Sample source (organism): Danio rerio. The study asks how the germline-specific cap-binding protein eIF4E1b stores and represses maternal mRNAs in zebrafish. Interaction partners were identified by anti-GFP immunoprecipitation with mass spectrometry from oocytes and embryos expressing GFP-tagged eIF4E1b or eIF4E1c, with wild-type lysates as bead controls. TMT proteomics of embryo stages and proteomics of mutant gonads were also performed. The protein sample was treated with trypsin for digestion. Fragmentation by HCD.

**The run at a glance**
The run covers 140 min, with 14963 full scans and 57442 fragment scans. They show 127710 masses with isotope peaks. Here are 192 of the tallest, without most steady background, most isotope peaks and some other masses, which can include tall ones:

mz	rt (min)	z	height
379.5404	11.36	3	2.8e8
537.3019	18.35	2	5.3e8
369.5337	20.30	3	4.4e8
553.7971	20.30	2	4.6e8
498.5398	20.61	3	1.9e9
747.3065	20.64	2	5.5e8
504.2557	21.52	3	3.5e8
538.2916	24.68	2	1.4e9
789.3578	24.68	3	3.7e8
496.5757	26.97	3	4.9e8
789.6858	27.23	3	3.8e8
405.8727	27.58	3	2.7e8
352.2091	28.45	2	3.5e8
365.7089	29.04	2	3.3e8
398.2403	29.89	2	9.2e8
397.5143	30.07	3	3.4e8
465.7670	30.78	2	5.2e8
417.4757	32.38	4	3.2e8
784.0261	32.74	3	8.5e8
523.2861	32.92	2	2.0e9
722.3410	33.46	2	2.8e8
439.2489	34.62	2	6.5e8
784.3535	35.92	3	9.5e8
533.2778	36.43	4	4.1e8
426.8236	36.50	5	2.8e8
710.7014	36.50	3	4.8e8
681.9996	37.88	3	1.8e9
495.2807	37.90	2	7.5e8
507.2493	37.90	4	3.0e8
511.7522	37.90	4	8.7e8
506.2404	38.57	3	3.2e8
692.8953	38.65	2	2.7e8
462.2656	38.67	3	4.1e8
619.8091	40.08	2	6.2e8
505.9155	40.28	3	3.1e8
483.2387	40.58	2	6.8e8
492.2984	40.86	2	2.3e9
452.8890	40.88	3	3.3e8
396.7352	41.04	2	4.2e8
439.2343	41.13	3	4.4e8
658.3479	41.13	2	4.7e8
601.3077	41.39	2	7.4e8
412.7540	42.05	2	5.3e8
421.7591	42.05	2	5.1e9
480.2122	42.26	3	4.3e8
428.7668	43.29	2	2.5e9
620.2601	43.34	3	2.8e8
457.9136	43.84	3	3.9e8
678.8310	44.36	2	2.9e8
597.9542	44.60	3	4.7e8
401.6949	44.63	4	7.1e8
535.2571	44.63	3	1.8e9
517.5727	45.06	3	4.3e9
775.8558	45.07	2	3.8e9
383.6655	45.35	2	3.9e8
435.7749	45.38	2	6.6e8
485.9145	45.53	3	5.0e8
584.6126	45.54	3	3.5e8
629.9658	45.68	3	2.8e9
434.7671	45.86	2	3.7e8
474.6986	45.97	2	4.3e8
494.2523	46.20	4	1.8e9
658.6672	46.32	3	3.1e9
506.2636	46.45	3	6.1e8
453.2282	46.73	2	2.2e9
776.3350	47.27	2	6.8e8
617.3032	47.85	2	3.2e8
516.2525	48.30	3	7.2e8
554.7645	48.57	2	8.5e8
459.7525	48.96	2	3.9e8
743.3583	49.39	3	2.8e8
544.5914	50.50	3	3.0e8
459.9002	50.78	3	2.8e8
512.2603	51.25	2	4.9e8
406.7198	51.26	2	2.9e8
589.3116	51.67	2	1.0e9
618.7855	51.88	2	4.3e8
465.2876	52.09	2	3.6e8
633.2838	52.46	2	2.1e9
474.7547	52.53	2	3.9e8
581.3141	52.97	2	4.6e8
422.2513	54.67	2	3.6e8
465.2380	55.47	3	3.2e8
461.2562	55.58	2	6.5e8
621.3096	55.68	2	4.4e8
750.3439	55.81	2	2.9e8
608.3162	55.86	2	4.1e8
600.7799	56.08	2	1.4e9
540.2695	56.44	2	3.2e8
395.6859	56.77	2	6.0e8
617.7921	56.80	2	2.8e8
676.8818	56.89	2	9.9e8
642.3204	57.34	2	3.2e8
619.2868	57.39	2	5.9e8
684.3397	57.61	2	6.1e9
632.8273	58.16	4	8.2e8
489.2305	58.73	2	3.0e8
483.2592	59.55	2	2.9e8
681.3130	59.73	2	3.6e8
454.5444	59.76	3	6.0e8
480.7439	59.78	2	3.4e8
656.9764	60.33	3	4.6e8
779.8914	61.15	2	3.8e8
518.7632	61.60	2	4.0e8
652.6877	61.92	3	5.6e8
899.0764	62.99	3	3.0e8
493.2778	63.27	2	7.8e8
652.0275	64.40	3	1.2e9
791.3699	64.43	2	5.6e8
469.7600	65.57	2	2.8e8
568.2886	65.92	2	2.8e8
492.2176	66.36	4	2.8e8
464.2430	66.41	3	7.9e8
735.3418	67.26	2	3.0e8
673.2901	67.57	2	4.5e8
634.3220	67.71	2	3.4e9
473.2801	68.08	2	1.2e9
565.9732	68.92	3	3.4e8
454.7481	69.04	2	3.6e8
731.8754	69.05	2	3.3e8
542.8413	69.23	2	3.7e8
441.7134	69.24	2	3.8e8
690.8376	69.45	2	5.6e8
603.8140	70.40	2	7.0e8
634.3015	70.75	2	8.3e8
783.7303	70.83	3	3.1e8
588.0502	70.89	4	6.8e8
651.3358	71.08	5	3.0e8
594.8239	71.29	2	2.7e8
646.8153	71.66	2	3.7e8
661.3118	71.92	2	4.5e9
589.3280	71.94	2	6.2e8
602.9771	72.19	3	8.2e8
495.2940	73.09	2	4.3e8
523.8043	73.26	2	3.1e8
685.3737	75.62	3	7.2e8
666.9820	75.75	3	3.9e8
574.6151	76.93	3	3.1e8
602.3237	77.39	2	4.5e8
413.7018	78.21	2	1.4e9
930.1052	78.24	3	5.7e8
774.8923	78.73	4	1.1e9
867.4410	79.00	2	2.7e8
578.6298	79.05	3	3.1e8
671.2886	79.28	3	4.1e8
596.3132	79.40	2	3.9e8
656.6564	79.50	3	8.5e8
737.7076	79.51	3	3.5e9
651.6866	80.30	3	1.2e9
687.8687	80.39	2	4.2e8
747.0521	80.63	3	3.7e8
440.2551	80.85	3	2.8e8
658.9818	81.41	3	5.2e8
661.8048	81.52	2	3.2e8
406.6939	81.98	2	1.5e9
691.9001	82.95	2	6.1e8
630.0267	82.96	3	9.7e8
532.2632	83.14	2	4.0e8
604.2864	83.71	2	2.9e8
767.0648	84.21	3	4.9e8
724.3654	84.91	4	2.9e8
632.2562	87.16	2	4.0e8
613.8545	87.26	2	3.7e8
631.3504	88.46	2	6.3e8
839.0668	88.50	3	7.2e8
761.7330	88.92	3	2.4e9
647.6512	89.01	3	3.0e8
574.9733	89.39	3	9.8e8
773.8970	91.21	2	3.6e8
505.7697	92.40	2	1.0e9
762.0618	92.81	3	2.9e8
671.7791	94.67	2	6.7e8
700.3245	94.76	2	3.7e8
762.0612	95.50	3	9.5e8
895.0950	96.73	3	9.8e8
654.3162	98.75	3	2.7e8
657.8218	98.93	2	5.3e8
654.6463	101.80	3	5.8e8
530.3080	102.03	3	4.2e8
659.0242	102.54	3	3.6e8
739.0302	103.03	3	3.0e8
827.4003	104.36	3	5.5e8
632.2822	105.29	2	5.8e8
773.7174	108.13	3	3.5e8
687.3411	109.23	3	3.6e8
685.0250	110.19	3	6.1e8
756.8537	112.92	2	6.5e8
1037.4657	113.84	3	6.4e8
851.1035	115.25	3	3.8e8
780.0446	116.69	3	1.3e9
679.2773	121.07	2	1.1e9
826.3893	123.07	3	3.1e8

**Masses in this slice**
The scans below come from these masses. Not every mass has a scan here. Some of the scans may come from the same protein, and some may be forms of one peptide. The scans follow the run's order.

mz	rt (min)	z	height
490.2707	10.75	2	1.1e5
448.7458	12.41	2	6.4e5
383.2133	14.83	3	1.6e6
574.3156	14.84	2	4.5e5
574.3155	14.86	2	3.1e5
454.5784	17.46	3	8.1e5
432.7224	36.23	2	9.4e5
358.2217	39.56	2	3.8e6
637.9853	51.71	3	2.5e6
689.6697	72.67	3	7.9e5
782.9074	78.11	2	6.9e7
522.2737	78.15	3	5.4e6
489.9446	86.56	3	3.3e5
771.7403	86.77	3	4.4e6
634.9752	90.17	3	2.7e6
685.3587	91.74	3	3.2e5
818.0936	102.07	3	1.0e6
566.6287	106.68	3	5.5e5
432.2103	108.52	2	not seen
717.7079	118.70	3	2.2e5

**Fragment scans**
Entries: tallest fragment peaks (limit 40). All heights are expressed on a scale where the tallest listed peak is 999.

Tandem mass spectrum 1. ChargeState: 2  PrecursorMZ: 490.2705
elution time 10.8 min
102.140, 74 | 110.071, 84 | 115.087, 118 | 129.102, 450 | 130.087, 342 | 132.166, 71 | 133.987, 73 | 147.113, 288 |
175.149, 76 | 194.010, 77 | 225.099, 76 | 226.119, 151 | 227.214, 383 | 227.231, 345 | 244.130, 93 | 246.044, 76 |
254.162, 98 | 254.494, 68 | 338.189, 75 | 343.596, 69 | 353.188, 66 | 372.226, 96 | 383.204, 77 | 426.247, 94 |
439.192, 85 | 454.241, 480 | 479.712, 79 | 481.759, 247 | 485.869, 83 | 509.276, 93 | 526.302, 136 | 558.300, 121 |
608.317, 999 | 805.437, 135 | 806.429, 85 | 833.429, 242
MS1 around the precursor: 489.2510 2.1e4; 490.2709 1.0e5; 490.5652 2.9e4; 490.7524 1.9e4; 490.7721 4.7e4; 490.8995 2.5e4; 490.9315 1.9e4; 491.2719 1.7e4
Likeliest peptide: RPEAPGPQK
Posterior probability: 0.99
From: Ribosome biogenesis protein BRX1 homolog (bxdc2, A0A0R4IBJ2)
Marked peaks:
129.102 y1-H2O
130.087 y1-NH3
147.113 y1
226.119 PQ internal
254.162 b2
353.188 b7^2+
372.226 y3
383.204 b3
426.247 a4
454.241 b4
481.759 parent-NH3^2+
509.276 y5-NH3
526.302 y5
608.317 b6
805.437 a8
833.429 b8

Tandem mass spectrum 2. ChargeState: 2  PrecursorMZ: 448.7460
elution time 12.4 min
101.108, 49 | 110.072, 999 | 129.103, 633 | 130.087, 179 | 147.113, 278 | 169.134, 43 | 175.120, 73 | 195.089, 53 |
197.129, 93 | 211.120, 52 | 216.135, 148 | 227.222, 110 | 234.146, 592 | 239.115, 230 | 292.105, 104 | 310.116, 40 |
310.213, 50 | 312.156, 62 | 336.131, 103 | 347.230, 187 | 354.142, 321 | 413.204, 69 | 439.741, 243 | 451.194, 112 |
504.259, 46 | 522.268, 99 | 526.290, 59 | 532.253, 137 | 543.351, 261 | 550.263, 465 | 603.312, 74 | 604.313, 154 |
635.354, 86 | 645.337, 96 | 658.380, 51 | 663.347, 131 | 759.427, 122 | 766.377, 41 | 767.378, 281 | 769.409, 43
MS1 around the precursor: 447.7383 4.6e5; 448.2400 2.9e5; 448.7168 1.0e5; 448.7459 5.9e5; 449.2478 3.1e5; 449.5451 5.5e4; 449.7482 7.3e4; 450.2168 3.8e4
Likeliest peptide: HTDPVISK
Posterior probability: 0.99
From: Ensconsin isoform X1 (map7b, A0AB32TG86)
Marked peaks:
101.108 immonium K
110.072 immonium H
129.103 y1-H2O
130.087 y1-NH3
147.113 y1
169.134 PV-CO internal
197.129 PV internal
211.120 a2
216.135 y2-H2O
234.146 y2
239.115 b2
310.213 PVI internal
312.156 DPV internal
336.131 b3-H2O
347.230 y3
354.142 b3
413.204 TDPV internal
439.741 parent-H2O^2+
451.194 b4
522.268 a5
532.253 b5-H2O
543.351 y5
550.263 b5
635.354 a6
645.337 b6-H2O
658.380 y6
663.347 b6
759.427 y7

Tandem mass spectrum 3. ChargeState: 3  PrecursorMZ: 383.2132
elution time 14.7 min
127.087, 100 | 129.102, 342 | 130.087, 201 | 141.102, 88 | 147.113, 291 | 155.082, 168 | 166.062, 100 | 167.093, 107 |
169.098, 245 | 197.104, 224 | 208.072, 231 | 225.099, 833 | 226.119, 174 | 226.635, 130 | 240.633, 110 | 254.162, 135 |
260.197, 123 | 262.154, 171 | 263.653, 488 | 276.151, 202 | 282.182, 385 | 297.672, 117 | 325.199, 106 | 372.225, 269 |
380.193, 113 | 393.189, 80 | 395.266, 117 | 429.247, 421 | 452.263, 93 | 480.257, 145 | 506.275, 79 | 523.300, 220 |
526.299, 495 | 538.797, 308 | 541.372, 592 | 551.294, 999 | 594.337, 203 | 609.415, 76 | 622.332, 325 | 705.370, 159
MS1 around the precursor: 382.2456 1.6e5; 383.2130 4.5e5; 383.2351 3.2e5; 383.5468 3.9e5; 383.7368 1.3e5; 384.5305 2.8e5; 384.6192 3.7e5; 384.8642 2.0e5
Relative to scan 1, this peptide measures about 168.09 Da heavier. The peaks in common include that scan's y1, y3 and y5. Moved by the same mass: that scan's b3 to 551.294 (b5 here), b4 to 622.332 (b6 here).
Likeliest peptide: APRPEAPGPQK
Posterior probability: 0.99
From: Ribosome biogenesis protein BRX1 homolog (bxdc2, A0A0R4IBJ2)
Marked peaks:
127.087 PG-CO internal
129.102 y1-H2O
130.087 y1-NH3
141.102 a2
147.113 y1
155.082 PG internal
169.098 b2
226.119 PQ internal
254.162 PR internal
263.653 y5^2+
276.151 b5^2+
325.199 b3
372.225 y3
380.193 b8-NH3^2+
429.247 y4
480.257 PRPE internal
523.300 a5
526.299 y5
538.797 y10^2+
551.294 b5
594.337 a6
622.332 b6

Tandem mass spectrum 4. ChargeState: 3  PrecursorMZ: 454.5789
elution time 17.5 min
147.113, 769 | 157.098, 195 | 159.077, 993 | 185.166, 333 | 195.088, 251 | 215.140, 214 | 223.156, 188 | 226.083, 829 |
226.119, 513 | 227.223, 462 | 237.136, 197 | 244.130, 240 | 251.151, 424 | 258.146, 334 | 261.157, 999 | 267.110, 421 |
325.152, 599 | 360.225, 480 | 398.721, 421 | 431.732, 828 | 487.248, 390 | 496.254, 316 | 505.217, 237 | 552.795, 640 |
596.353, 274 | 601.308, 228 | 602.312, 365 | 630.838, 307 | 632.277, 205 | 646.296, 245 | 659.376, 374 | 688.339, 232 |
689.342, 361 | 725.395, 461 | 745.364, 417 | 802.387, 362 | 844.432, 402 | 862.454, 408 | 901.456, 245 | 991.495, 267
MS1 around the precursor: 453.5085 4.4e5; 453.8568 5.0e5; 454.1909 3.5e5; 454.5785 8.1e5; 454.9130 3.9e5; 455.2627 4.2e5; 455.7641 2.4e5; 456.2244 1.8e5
Likeliest peptide: TGVIEHEHVVNK
Posterior probability: 0.99
From: Disabled homolog 2 isoform X1 (dab2, A0AC58JI86)
Marked peaks:
147.113 y1
157.098 GV internal
159.077 b2
237.136 HV internal
244.130 y2-NH3
258.146 b3
261.157 y2
267.110 EH internal
360.225 y3
431.732 y7^2+
487.248 y8-H2O^2+
496.254 y8^2+
552.795 y9^2+
596.353 y5
630.838 y11^2+
725.395 y6
862.454 y7
991.495 y8

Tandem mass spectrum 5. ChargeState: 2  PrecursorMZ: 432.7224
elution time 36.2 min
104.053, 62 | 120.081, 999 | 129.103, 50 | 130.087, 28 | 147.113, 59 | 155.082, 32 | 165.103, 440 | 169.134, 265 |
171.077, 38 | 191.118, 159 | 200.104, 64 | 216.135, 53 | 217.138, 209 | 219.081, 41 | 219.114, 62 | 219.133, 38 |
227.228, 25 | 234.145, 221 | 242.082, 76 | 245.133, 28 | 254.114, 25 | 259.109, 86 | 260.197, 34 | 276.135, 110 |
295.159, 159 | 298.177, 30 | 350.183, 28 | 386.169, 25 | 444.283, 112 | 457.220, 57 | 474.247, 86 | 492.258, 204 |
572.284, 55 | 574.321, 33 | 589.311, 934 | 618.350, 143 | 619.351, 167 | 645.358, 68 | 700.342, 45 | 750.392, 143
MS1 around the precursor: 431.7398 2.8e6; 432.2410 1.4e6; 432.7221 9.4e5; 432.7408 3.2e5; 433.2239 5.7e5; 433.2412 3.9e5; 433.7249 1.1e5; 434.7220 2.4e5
Likeliest peptide: FQPGYRP
Posterior probability: 0.75
Other candidates: something else, 0.25
From: Mitogen-activated protein kinase (mapk1, Q7ZW72), if the peptide is right
Marked peaks:
120.081 immonium F
155.082 PG internal
259.109 b2-NH3
276.135 b2
295.159 y5^2+
474.247 y4-H2O
492.258 y4
572.284 y5-NH3
589.311 y5
700.342 y6-NH3

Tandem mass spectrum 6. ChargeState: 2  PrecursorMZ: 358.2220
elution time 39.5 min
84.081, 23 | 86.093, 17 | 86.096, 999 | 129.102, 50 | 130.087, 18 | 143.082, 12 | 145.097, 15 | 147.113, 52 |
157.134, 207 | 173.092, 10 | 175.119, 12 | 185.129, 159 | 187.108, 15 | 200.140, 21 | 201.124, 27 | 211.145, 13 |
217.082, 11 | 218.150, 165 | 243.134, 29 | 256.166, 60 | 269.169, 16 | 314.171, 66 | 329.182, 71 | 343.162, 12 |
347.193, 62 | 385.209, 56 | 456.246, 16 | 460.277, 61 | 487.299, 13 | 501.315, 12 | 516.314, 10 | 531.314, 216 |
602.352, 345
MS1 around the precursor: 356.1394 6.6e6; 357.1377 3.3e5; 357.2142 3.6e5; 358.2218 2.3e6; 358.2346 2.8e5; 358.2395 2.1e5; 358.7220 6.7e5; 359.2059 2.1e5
Likeliest peptide: ALLAEAK
Posterior probability: 0.50
Other candidates: something else, 0.50
Marked peaks:
84.081 immonium K-NH3
86.096 immonium L/I
129.102 y1-H2O
130.087 y1-NH3
147.113 y1
157.134 a2
185.129 b2
200.140 y2-H2O
201.124 y2-NH3
218.150 y2
314.171 LAE internal
329.182 y3-H2O
347.193 y3
385.209 LAEA internal
531.314 y5

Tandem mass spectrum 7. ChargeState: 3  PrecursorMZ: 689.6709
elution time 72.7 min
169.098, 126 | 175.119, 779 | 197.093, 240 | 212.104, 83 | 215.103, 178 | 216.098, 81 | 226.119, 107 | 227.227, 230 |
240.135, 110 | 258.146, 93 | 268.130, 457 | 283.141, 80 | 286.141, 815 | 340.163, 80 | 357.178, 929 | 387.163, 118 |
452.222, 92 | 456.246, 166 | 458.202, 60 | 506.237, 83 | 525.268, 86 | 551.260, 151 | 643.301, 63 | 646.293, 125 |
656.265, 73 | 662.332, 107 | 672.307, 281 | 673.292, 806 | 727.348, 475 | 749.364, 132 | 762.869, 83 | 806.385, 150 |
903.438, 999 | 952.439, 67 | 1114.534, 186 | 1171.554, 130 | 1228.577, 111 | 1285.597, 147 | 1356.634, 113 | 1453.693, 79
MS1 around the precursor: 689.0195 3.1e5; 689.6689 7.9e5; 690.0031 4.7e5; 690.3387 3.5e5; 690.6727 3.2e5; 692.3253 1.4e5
Likeliest peptide: [+42.0106]-ATAAVSAPAGGGPNPGSGAEMVR
Posterior probability: 0.99
From: Mitogen-activated protein kinase (mapk1, Q7ZW72)
Marked peaks:
169.098 AP internal
175.119 y1
197.093 b2-H2O
212.104 PN internal
215.103 b2
216.098 SGA internal
226.119 PAG internal
240.135 APA internal
258.146 a3
268.130 b3-H2O
283.141 PAGG internal
286.141 b3
340.163 PAGGG internal
357.178 b4
452.222 y9^2+
456.246 b5
525.268 b6-H2O
643.301 y14^2+
662.332 y6
727.348 y16^2+
749.364 y7
762.869 y17^2+
806.385 y8
903.438 y9
1114.534 y11
1171.554 y12
1228.577 y13
1285.597 y14
1356.634 y15
1453.693 y16

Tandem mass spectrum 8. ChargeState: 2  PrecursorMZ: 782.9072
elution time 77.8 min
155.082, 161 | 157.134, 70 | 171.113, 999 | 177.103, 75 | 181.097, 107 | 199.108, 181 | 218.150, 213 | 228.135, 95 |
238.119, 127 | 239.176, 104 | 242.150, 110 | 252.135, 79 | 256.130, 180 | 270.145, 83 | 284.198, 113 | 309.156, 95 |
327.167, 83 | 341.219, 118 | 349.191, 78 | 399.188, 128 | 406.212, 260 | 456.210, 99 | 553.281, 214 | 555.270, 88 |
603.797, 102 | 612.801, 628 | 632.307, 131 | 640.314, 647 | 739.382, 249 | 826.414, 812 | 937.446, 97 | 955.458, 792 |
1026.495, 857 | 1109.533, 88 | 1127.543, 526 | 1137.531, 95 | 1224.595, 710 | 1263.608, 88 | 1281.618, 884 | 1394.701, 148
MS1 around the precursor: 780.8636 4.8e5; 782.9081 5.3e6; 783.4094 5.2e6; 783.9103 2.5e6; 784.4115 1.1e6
Likeliest peptide: VALGPTAESVSFGMAK
Posterior probability: 0.99
From: a variant or close relative of Dihydropteridine reductase (qdprb.2, F1REK5)
Marked peaks:
155.082 GP internal
171.113 b2
181.097 PT-H2O internal
199.108 PT internal
218.150 y2
238.119 GPT-H2O internal
242.150 ALG internal
252.135 PTA-H2O internal
256.130 GPT internal
270.145 PTA internal
284.198 b3
327.167 GPTA internal
341.219 b4
349.191 y3
399.188 PTAE internal
406.212 y4
553.281 y5
555.270 y11-H2O^2+
603.797 y12-H2O^2+
612.801 y12^2+
632.307 y13-H2O^2+
640.314 y6
739.382 y7
937.446 y9-H2O
955.458 y9
1026.495 y10
1109.533 y11-H2O
1127.543 y11
1224.595 y12
1263.608 y13-H2O
1281.618 y13
1394.701 y14

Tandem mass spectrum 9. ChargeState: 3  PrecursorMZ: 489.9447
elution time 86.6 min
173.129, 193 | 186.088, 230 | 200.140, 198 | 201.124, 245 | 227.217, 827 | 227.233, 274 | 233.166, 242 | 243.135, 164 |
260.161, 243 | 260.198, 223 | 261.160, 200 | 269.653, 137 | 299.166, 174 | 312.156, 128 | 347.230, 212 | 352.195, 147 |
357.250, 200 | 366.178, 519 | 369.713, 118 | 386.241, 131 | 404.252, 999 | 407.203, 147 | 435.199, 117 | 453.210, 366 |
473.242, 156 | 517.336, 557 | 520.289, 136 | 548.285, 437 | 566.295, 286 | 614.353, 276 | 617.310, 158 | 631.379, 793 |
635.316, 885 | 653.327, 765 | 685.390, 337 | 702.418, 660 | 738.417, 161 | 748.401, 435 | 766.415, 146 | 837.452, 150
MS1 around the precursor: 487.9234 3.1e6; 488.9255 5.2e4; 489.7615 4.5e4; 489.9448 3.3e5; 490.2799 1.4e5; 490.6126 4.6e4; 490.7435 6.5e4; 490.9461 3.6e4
Likeliest peptide: DLHSLSLANLGSLK
Posterior probability: 0.99
From: F-box/LRR-repeat protein 18 (fbxl18, A0A8M1N7G6)
Marked peaks:
186.088 AN internal
201.124 a2
260.198 y2
347.230 y3
366.178 b3
386.241 y4-H2O
404.252 y4
435.199 b4-H2O
453.210 b4
517.336 y5
548.285 b5-H2O
566.295 b5
614.353 y6-NH3
631.379 y6
635.316 b6-H2O
653.327 b6
685.390 y7-NH3
702.418 y7
738.417 a7
748.401 b7-H2O
766.415 b7
837.452 b8

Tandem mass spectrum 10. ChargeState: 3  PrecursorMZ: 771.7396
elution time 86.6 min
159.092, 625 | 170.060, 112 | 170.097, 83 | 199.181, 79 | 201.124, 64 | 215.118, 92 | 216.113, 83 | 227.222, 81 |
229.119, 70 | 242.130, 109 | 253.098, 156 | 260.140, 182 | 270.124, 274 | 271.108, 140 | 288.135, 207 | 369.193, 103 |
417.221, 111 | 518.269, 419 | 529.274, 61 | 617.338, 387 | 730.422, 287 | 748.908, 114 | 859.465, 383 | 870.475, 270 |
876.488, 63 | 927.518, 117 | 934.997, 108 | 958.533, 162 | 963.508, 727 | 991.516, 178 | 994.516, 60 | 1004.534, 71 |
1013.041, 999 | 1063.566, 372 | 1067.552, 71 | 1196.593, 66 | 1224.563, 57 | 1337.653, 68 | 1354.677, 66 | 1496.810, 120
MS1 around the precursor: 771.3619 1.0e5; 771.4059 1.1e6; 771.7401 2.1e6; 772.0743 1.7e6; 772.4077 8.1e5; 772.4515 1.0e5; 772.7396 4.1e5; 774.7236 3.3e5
Likeliest peptide: WTVGESRPPSGSLVELVTANGR as its M+1 isotope
Posterior probability: 0.99
From: a variant or close relative of Dihydropteridine reductase (qdprb.2, F1REK5)
Marked peaks:
159.092 immonium W
201.124 TV internal
229.119 VE internal
260.140 a2
270.124 b2-H2O
288.135 b2
369.193 b3-H2O
417.221 y4
518.269 y5
617.338 y6
730.422 y7
748.908 y15^2+
859.465 y8
870.475 y17^2+
934.997 y18^2+
958.533 y9
963.508 y19^2+
1004.534 y20-NH3^2+
1013.041 y20^2+
1063.566 y21^2+
1224.563 b12-NH3
1337.653 b13-NH3
1354.677 b13
1496.810 y15

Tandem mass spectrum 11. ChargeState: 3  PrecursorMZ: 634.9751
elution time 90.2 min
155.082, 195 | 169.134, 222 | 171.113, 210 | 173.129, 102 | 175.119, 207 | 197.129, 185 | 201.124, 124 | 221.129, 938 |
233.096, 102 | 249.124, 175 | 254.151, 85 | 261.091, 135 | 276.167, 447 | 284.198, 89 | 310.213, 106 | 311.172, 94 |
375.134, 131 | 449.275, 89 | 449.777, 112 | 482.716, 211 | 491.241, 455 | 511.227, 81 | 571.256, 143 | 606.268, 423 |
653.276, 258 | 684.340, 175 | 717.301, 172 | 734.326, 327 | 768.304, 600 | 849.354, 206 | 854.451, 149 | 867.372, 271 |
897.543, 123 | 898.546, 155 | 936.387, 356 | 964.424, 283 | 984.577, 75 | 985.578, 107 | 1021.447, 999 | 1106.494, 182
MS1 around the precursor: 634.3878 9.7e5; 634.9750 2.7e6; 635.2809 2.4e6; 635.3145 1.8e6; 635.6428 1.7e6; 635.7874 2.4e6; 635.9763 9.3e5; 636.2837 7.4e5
Likeliest peptide: unassigned

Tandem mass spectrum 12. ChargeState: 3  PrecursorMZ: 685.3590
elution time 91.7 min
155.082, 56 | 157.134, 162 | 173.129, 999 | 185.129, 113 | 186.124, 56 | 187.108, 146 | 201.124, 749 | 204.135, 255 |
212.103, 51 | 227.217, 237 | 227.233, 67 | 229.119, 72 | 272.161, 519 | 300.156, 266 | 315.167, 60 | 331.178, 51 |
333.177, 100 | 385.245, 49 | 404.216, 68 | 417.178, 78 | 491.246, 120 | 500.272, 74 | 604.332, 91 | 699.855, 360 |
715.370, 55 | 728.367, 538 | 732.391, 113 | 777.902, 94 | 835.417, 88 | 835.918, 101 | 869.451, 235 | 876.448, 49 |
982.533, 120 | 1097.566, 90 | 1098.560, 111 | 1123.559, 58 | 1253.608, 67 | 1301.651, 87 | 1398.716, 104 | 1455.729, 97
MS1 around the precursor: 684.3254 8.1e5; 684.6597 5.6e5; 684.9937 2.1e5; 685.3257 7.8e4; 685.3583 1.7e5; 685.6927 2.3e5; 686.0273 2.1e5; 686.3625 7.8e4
Likeliest peptide: SLALDVGPGFDLHQLSAEGK
Posterior probability: 0.99
From: F-box/LRR-repeat protein 18 (fbxl18, A0A8M1N7G6)
Marked peaks:
155.082 GP internal
157.134 LA-CO internal
173.129 a2
185.129 LA internal
186.124 y2-H2O
187.108 y2-NH3
201.124 b2
204.135 y2
212.103 GPG internal
229.119 LD internal
272.161 b3
300.156 ALD internal
315.167 y3-H2O
333.177 y3
385.245 b4
404.216 y4
417.178 PGFD internal
491.246 y5
500.272 b5
604.332 y6
699.855 y13^2+
715.370 y7-NH3
728.367 y14^2+
732.391 y7
777.902 y15^2+
835.417 y16^2+
835.918 y16^2+ iso1
869.451 y8
982.533 y9
1097.566 y10
1098.560 y10 iso1
1301.651 y12
1398.716 y13
1455.729 y14

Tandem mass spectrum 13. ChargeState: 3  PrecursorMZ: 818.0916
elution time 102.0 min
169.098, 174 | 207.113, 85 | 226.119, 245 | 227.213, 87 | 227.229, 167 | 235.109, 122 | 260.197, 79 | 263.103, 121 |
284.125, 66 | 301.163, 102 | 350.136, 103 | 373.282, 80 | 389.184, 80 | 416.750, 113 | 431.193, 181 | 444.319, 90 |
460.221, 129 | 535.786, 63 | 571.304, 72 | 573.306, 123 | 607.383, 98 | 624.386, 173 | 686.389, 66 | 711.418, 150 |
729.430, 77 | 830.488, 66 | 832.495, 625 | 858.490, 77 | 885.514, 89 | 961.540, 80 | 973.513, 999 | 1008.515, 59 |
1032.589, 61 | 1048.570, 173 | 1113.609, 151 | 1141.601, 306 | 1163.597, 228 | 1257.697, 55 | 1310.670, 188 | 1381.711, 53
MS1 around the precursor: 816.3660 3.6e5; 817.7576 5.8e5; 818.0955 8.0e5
Likeliest peptide: GSRPLLSFDPAFDSEPQYALLK as its M+1 isotope
Posterior probability: 0.99
From: Ribosome biogenesis protein BRX1 homolog (bxdc2, A0A0R4IBJ2)
Marked peaks:
169.098 PA internal
207.113 SF-CO internal
226.119 PQ internal
235.109 SF internal
260.197 y2
263.103 FD internal
284.125 DPA internal
301.163 b3
350.136 SFD internal
373.282 y3
389.184 PQY internal
416.750 y7^2+
431.193 FDPA internal
444.319 y4
460.221 PQYA internal
535.786 b10^2+
571.304 b11^2+
573.306 PQYAL internal
607.383 y5
624.386 b6
686.389 PQYALL internal
711.418 b7
830.488 a8
832.495 y7
858.490 b8
961.540 y8
973.513 b9
1048.570 y9
1113.609 a11
1141.601 b11
1163.597 y10
1310.670 y11
1381.711 y12

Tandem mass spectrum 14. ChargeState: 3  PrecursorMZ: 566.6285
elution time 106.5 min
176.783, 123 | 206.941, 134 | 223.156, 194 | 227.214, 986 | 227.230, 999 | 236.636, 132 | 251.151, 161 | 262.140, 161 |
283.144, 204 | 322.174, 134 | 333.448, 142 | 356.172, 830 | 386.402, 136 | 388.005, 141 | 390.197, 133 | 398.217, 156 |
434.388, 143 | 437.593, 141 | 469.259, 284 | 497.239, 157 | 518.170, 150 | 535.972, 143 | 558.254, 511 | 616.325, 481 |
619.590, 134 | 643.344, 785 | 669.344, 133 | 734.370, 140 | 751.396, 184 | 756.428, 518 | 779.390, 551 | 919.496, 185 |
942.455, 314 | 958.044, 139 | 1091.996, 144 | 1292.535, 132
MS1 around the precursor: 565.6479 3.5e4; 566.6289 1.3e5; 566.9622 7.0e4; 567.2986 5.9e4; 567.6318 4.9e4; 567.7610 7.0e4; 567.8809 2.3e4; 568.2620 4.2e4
Likeliest peptide: unassigned

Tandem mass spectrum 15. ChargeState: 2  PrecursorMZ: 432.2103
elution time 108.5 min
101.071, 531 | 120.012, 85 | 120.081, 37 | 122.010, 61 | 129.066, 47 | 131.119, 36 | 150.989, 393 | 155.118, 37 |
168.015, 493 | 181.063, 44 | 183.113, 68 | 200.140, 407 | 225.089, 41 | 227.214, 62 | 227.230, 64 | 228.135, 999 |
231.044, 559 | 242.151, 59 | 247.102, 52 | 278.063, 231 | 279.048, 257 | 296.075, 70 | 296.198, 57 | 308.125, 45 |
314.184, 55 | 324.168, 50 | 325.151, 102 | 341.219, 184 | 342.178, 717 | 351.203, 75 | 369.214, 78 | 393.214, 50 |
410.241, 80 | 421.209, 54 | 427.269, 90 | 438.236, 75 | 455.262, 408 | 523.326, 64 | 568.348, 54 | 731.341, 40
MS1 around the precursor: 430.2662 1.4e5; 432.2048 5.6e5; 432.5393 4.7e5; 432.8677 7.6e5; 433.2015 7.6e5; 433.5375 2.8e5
Likeliest peptide: NLNLLQC[+45.9877]
Posterior probability: 0.90
From: NADH-ubiquinone oxidoreductase chain 4L (mt-nd4l, Q9MIY2)
Marked peaks:
101.071 immonium Q
168.015 y1
200.140 a2
228.135 b2
242.151 LQ internal
278.063 y2-H2O
279.048 y2-NH3
296.075 y2
314.184 a3
324.168 b3-H2O
325.151 b3-NH3
341.219 LNL internal
342.178 b3
427.269 a4
438.236 b4-NH3
455.262 b4
568.348 b5

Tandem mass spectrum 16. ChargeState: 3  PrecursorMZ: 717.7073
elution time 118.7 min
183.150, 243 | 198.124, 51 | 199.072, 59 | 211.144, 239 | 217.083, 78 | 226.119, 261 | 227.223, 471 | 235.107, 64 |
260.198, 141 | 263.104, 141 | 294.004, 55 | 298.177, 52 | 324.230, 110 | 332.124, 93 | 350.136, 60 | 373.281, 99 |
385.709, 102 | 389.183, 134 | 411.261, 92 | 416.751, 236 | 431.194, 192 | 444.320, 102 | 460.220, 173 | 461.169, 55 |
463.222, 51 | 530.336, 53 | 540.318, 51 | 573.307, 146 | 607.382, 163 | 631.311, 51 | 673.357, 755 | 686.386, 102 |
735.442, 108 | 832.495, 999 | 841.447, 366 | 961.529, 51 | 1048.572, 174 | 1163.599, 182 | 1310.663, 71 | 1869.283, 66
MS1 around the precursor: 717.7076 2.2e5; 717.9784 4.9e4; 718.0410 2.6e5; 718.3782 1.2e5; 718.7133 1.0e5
Likeliest peptide: PLLSFDPAFDSEPQYALLK
Posterior probability: 0.99
From: Ribosome biogenesis protein BRX1 homolog (bxdc2, A0A0R4IBJ2)
Marked peaks:
183.150 a2
198.124 PQ-CO internal
199.072 SE-H2O internal
211.144 b2
217.083 SE internal
226.119 PQ internal
235.107 SF internal
260.198 y2
263.104 FD internal
324.230 b3
332.124 SFD-H2O internal
350.136 SFD internal
373.281 y3
389.183 PQY internal
411.261 b4
416.751 y7^2+
431.194 FDPA internal
444.320 y4
460.220 PQYA internal
463.222 LSFD internal
540.318 b5-H2O
573.307 PQYAL internal
607.382 y5
673.357 b6
686.386 PQYALL internal
735.442 y6
832.495 y7
841.447 b8
961.529 y8
1048.572 y9
1163.599 y10
1310.663 y11

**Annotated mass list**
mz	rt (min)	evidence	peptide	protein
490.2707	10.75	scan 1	RPEAPGPQK	bxdc2
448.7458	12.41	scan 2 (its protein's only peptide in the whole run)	HTDPVISK	map7b (rests on one peptide)
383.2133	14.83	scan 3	APRPEAPGPQK	bxdc2
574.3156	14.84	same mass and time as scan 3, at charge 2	APRPEAPGPQK	bxdc2
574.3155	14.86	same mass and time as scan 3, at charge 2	APRPEAPGPQK	bxdc2
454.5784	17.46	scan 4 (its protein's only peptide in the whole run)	TGVIEHEHVVNK	dab2 (rests on one peptide)
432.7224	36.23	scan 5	FQPGYRP (uncertain)	mapk1, if the peptide is right
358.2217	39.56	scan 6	ALLAEAK (only a guess)	-
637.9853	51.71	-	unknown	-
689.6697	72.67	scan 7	[+42.0106]-ATAAVSAPAGGGPNPGSGAEMVR	mapk1
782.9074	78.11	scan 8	VALGPTAESVSFGMAK	a variant or close relative of qdprb.2
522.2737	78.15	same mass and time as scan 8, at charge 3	VALGPTAESVSFGMAK	a variant or close relative of qdprb.2
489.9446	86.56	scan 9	DLHSLSLANLGSLK	fbxl18
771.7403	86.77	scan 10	WTVGESRPPSGSLVELVTANGR as its M+1 isotope	a variant or close relative of qdprb.2
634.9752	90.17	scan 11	unknown	-
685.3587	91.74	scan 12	SLALDVGPGFDLHQLSAEGK	fbxl18
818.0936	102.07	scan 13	GSRPLLSFDPAFDSEPQYALLK as its M+1 isotope	bxdc2
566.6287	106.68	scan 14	unknown	-
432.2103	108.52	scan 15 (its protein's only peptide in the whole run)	NLNLLQC[+45.9877]	mt-nd4l (rests on one peptide)
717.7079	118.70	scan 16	PLLSFDPAFDSEPQYALLK	bxdc2

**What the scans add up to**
- Scans 1, 3, 13 and 16: 4 peptides of Ribosome biogenesis protein BRX1 homolog (bxdc2, A0A0R4IBJ2). These scans cover residues 197-218 and 351-361 of its 383 residues.
- Scans 8 and 10: 2 peptides of Dihydropteridine reductase (qdprb.2, F1REK5) or of its close relatives.
- Scans 9 and 12: 2 peptides of F-box/LRR-repeat protein 18 (fbxl18, A0A8M1N7G6). These scans cover residues 142-161 and 564-577 of its 721 residues.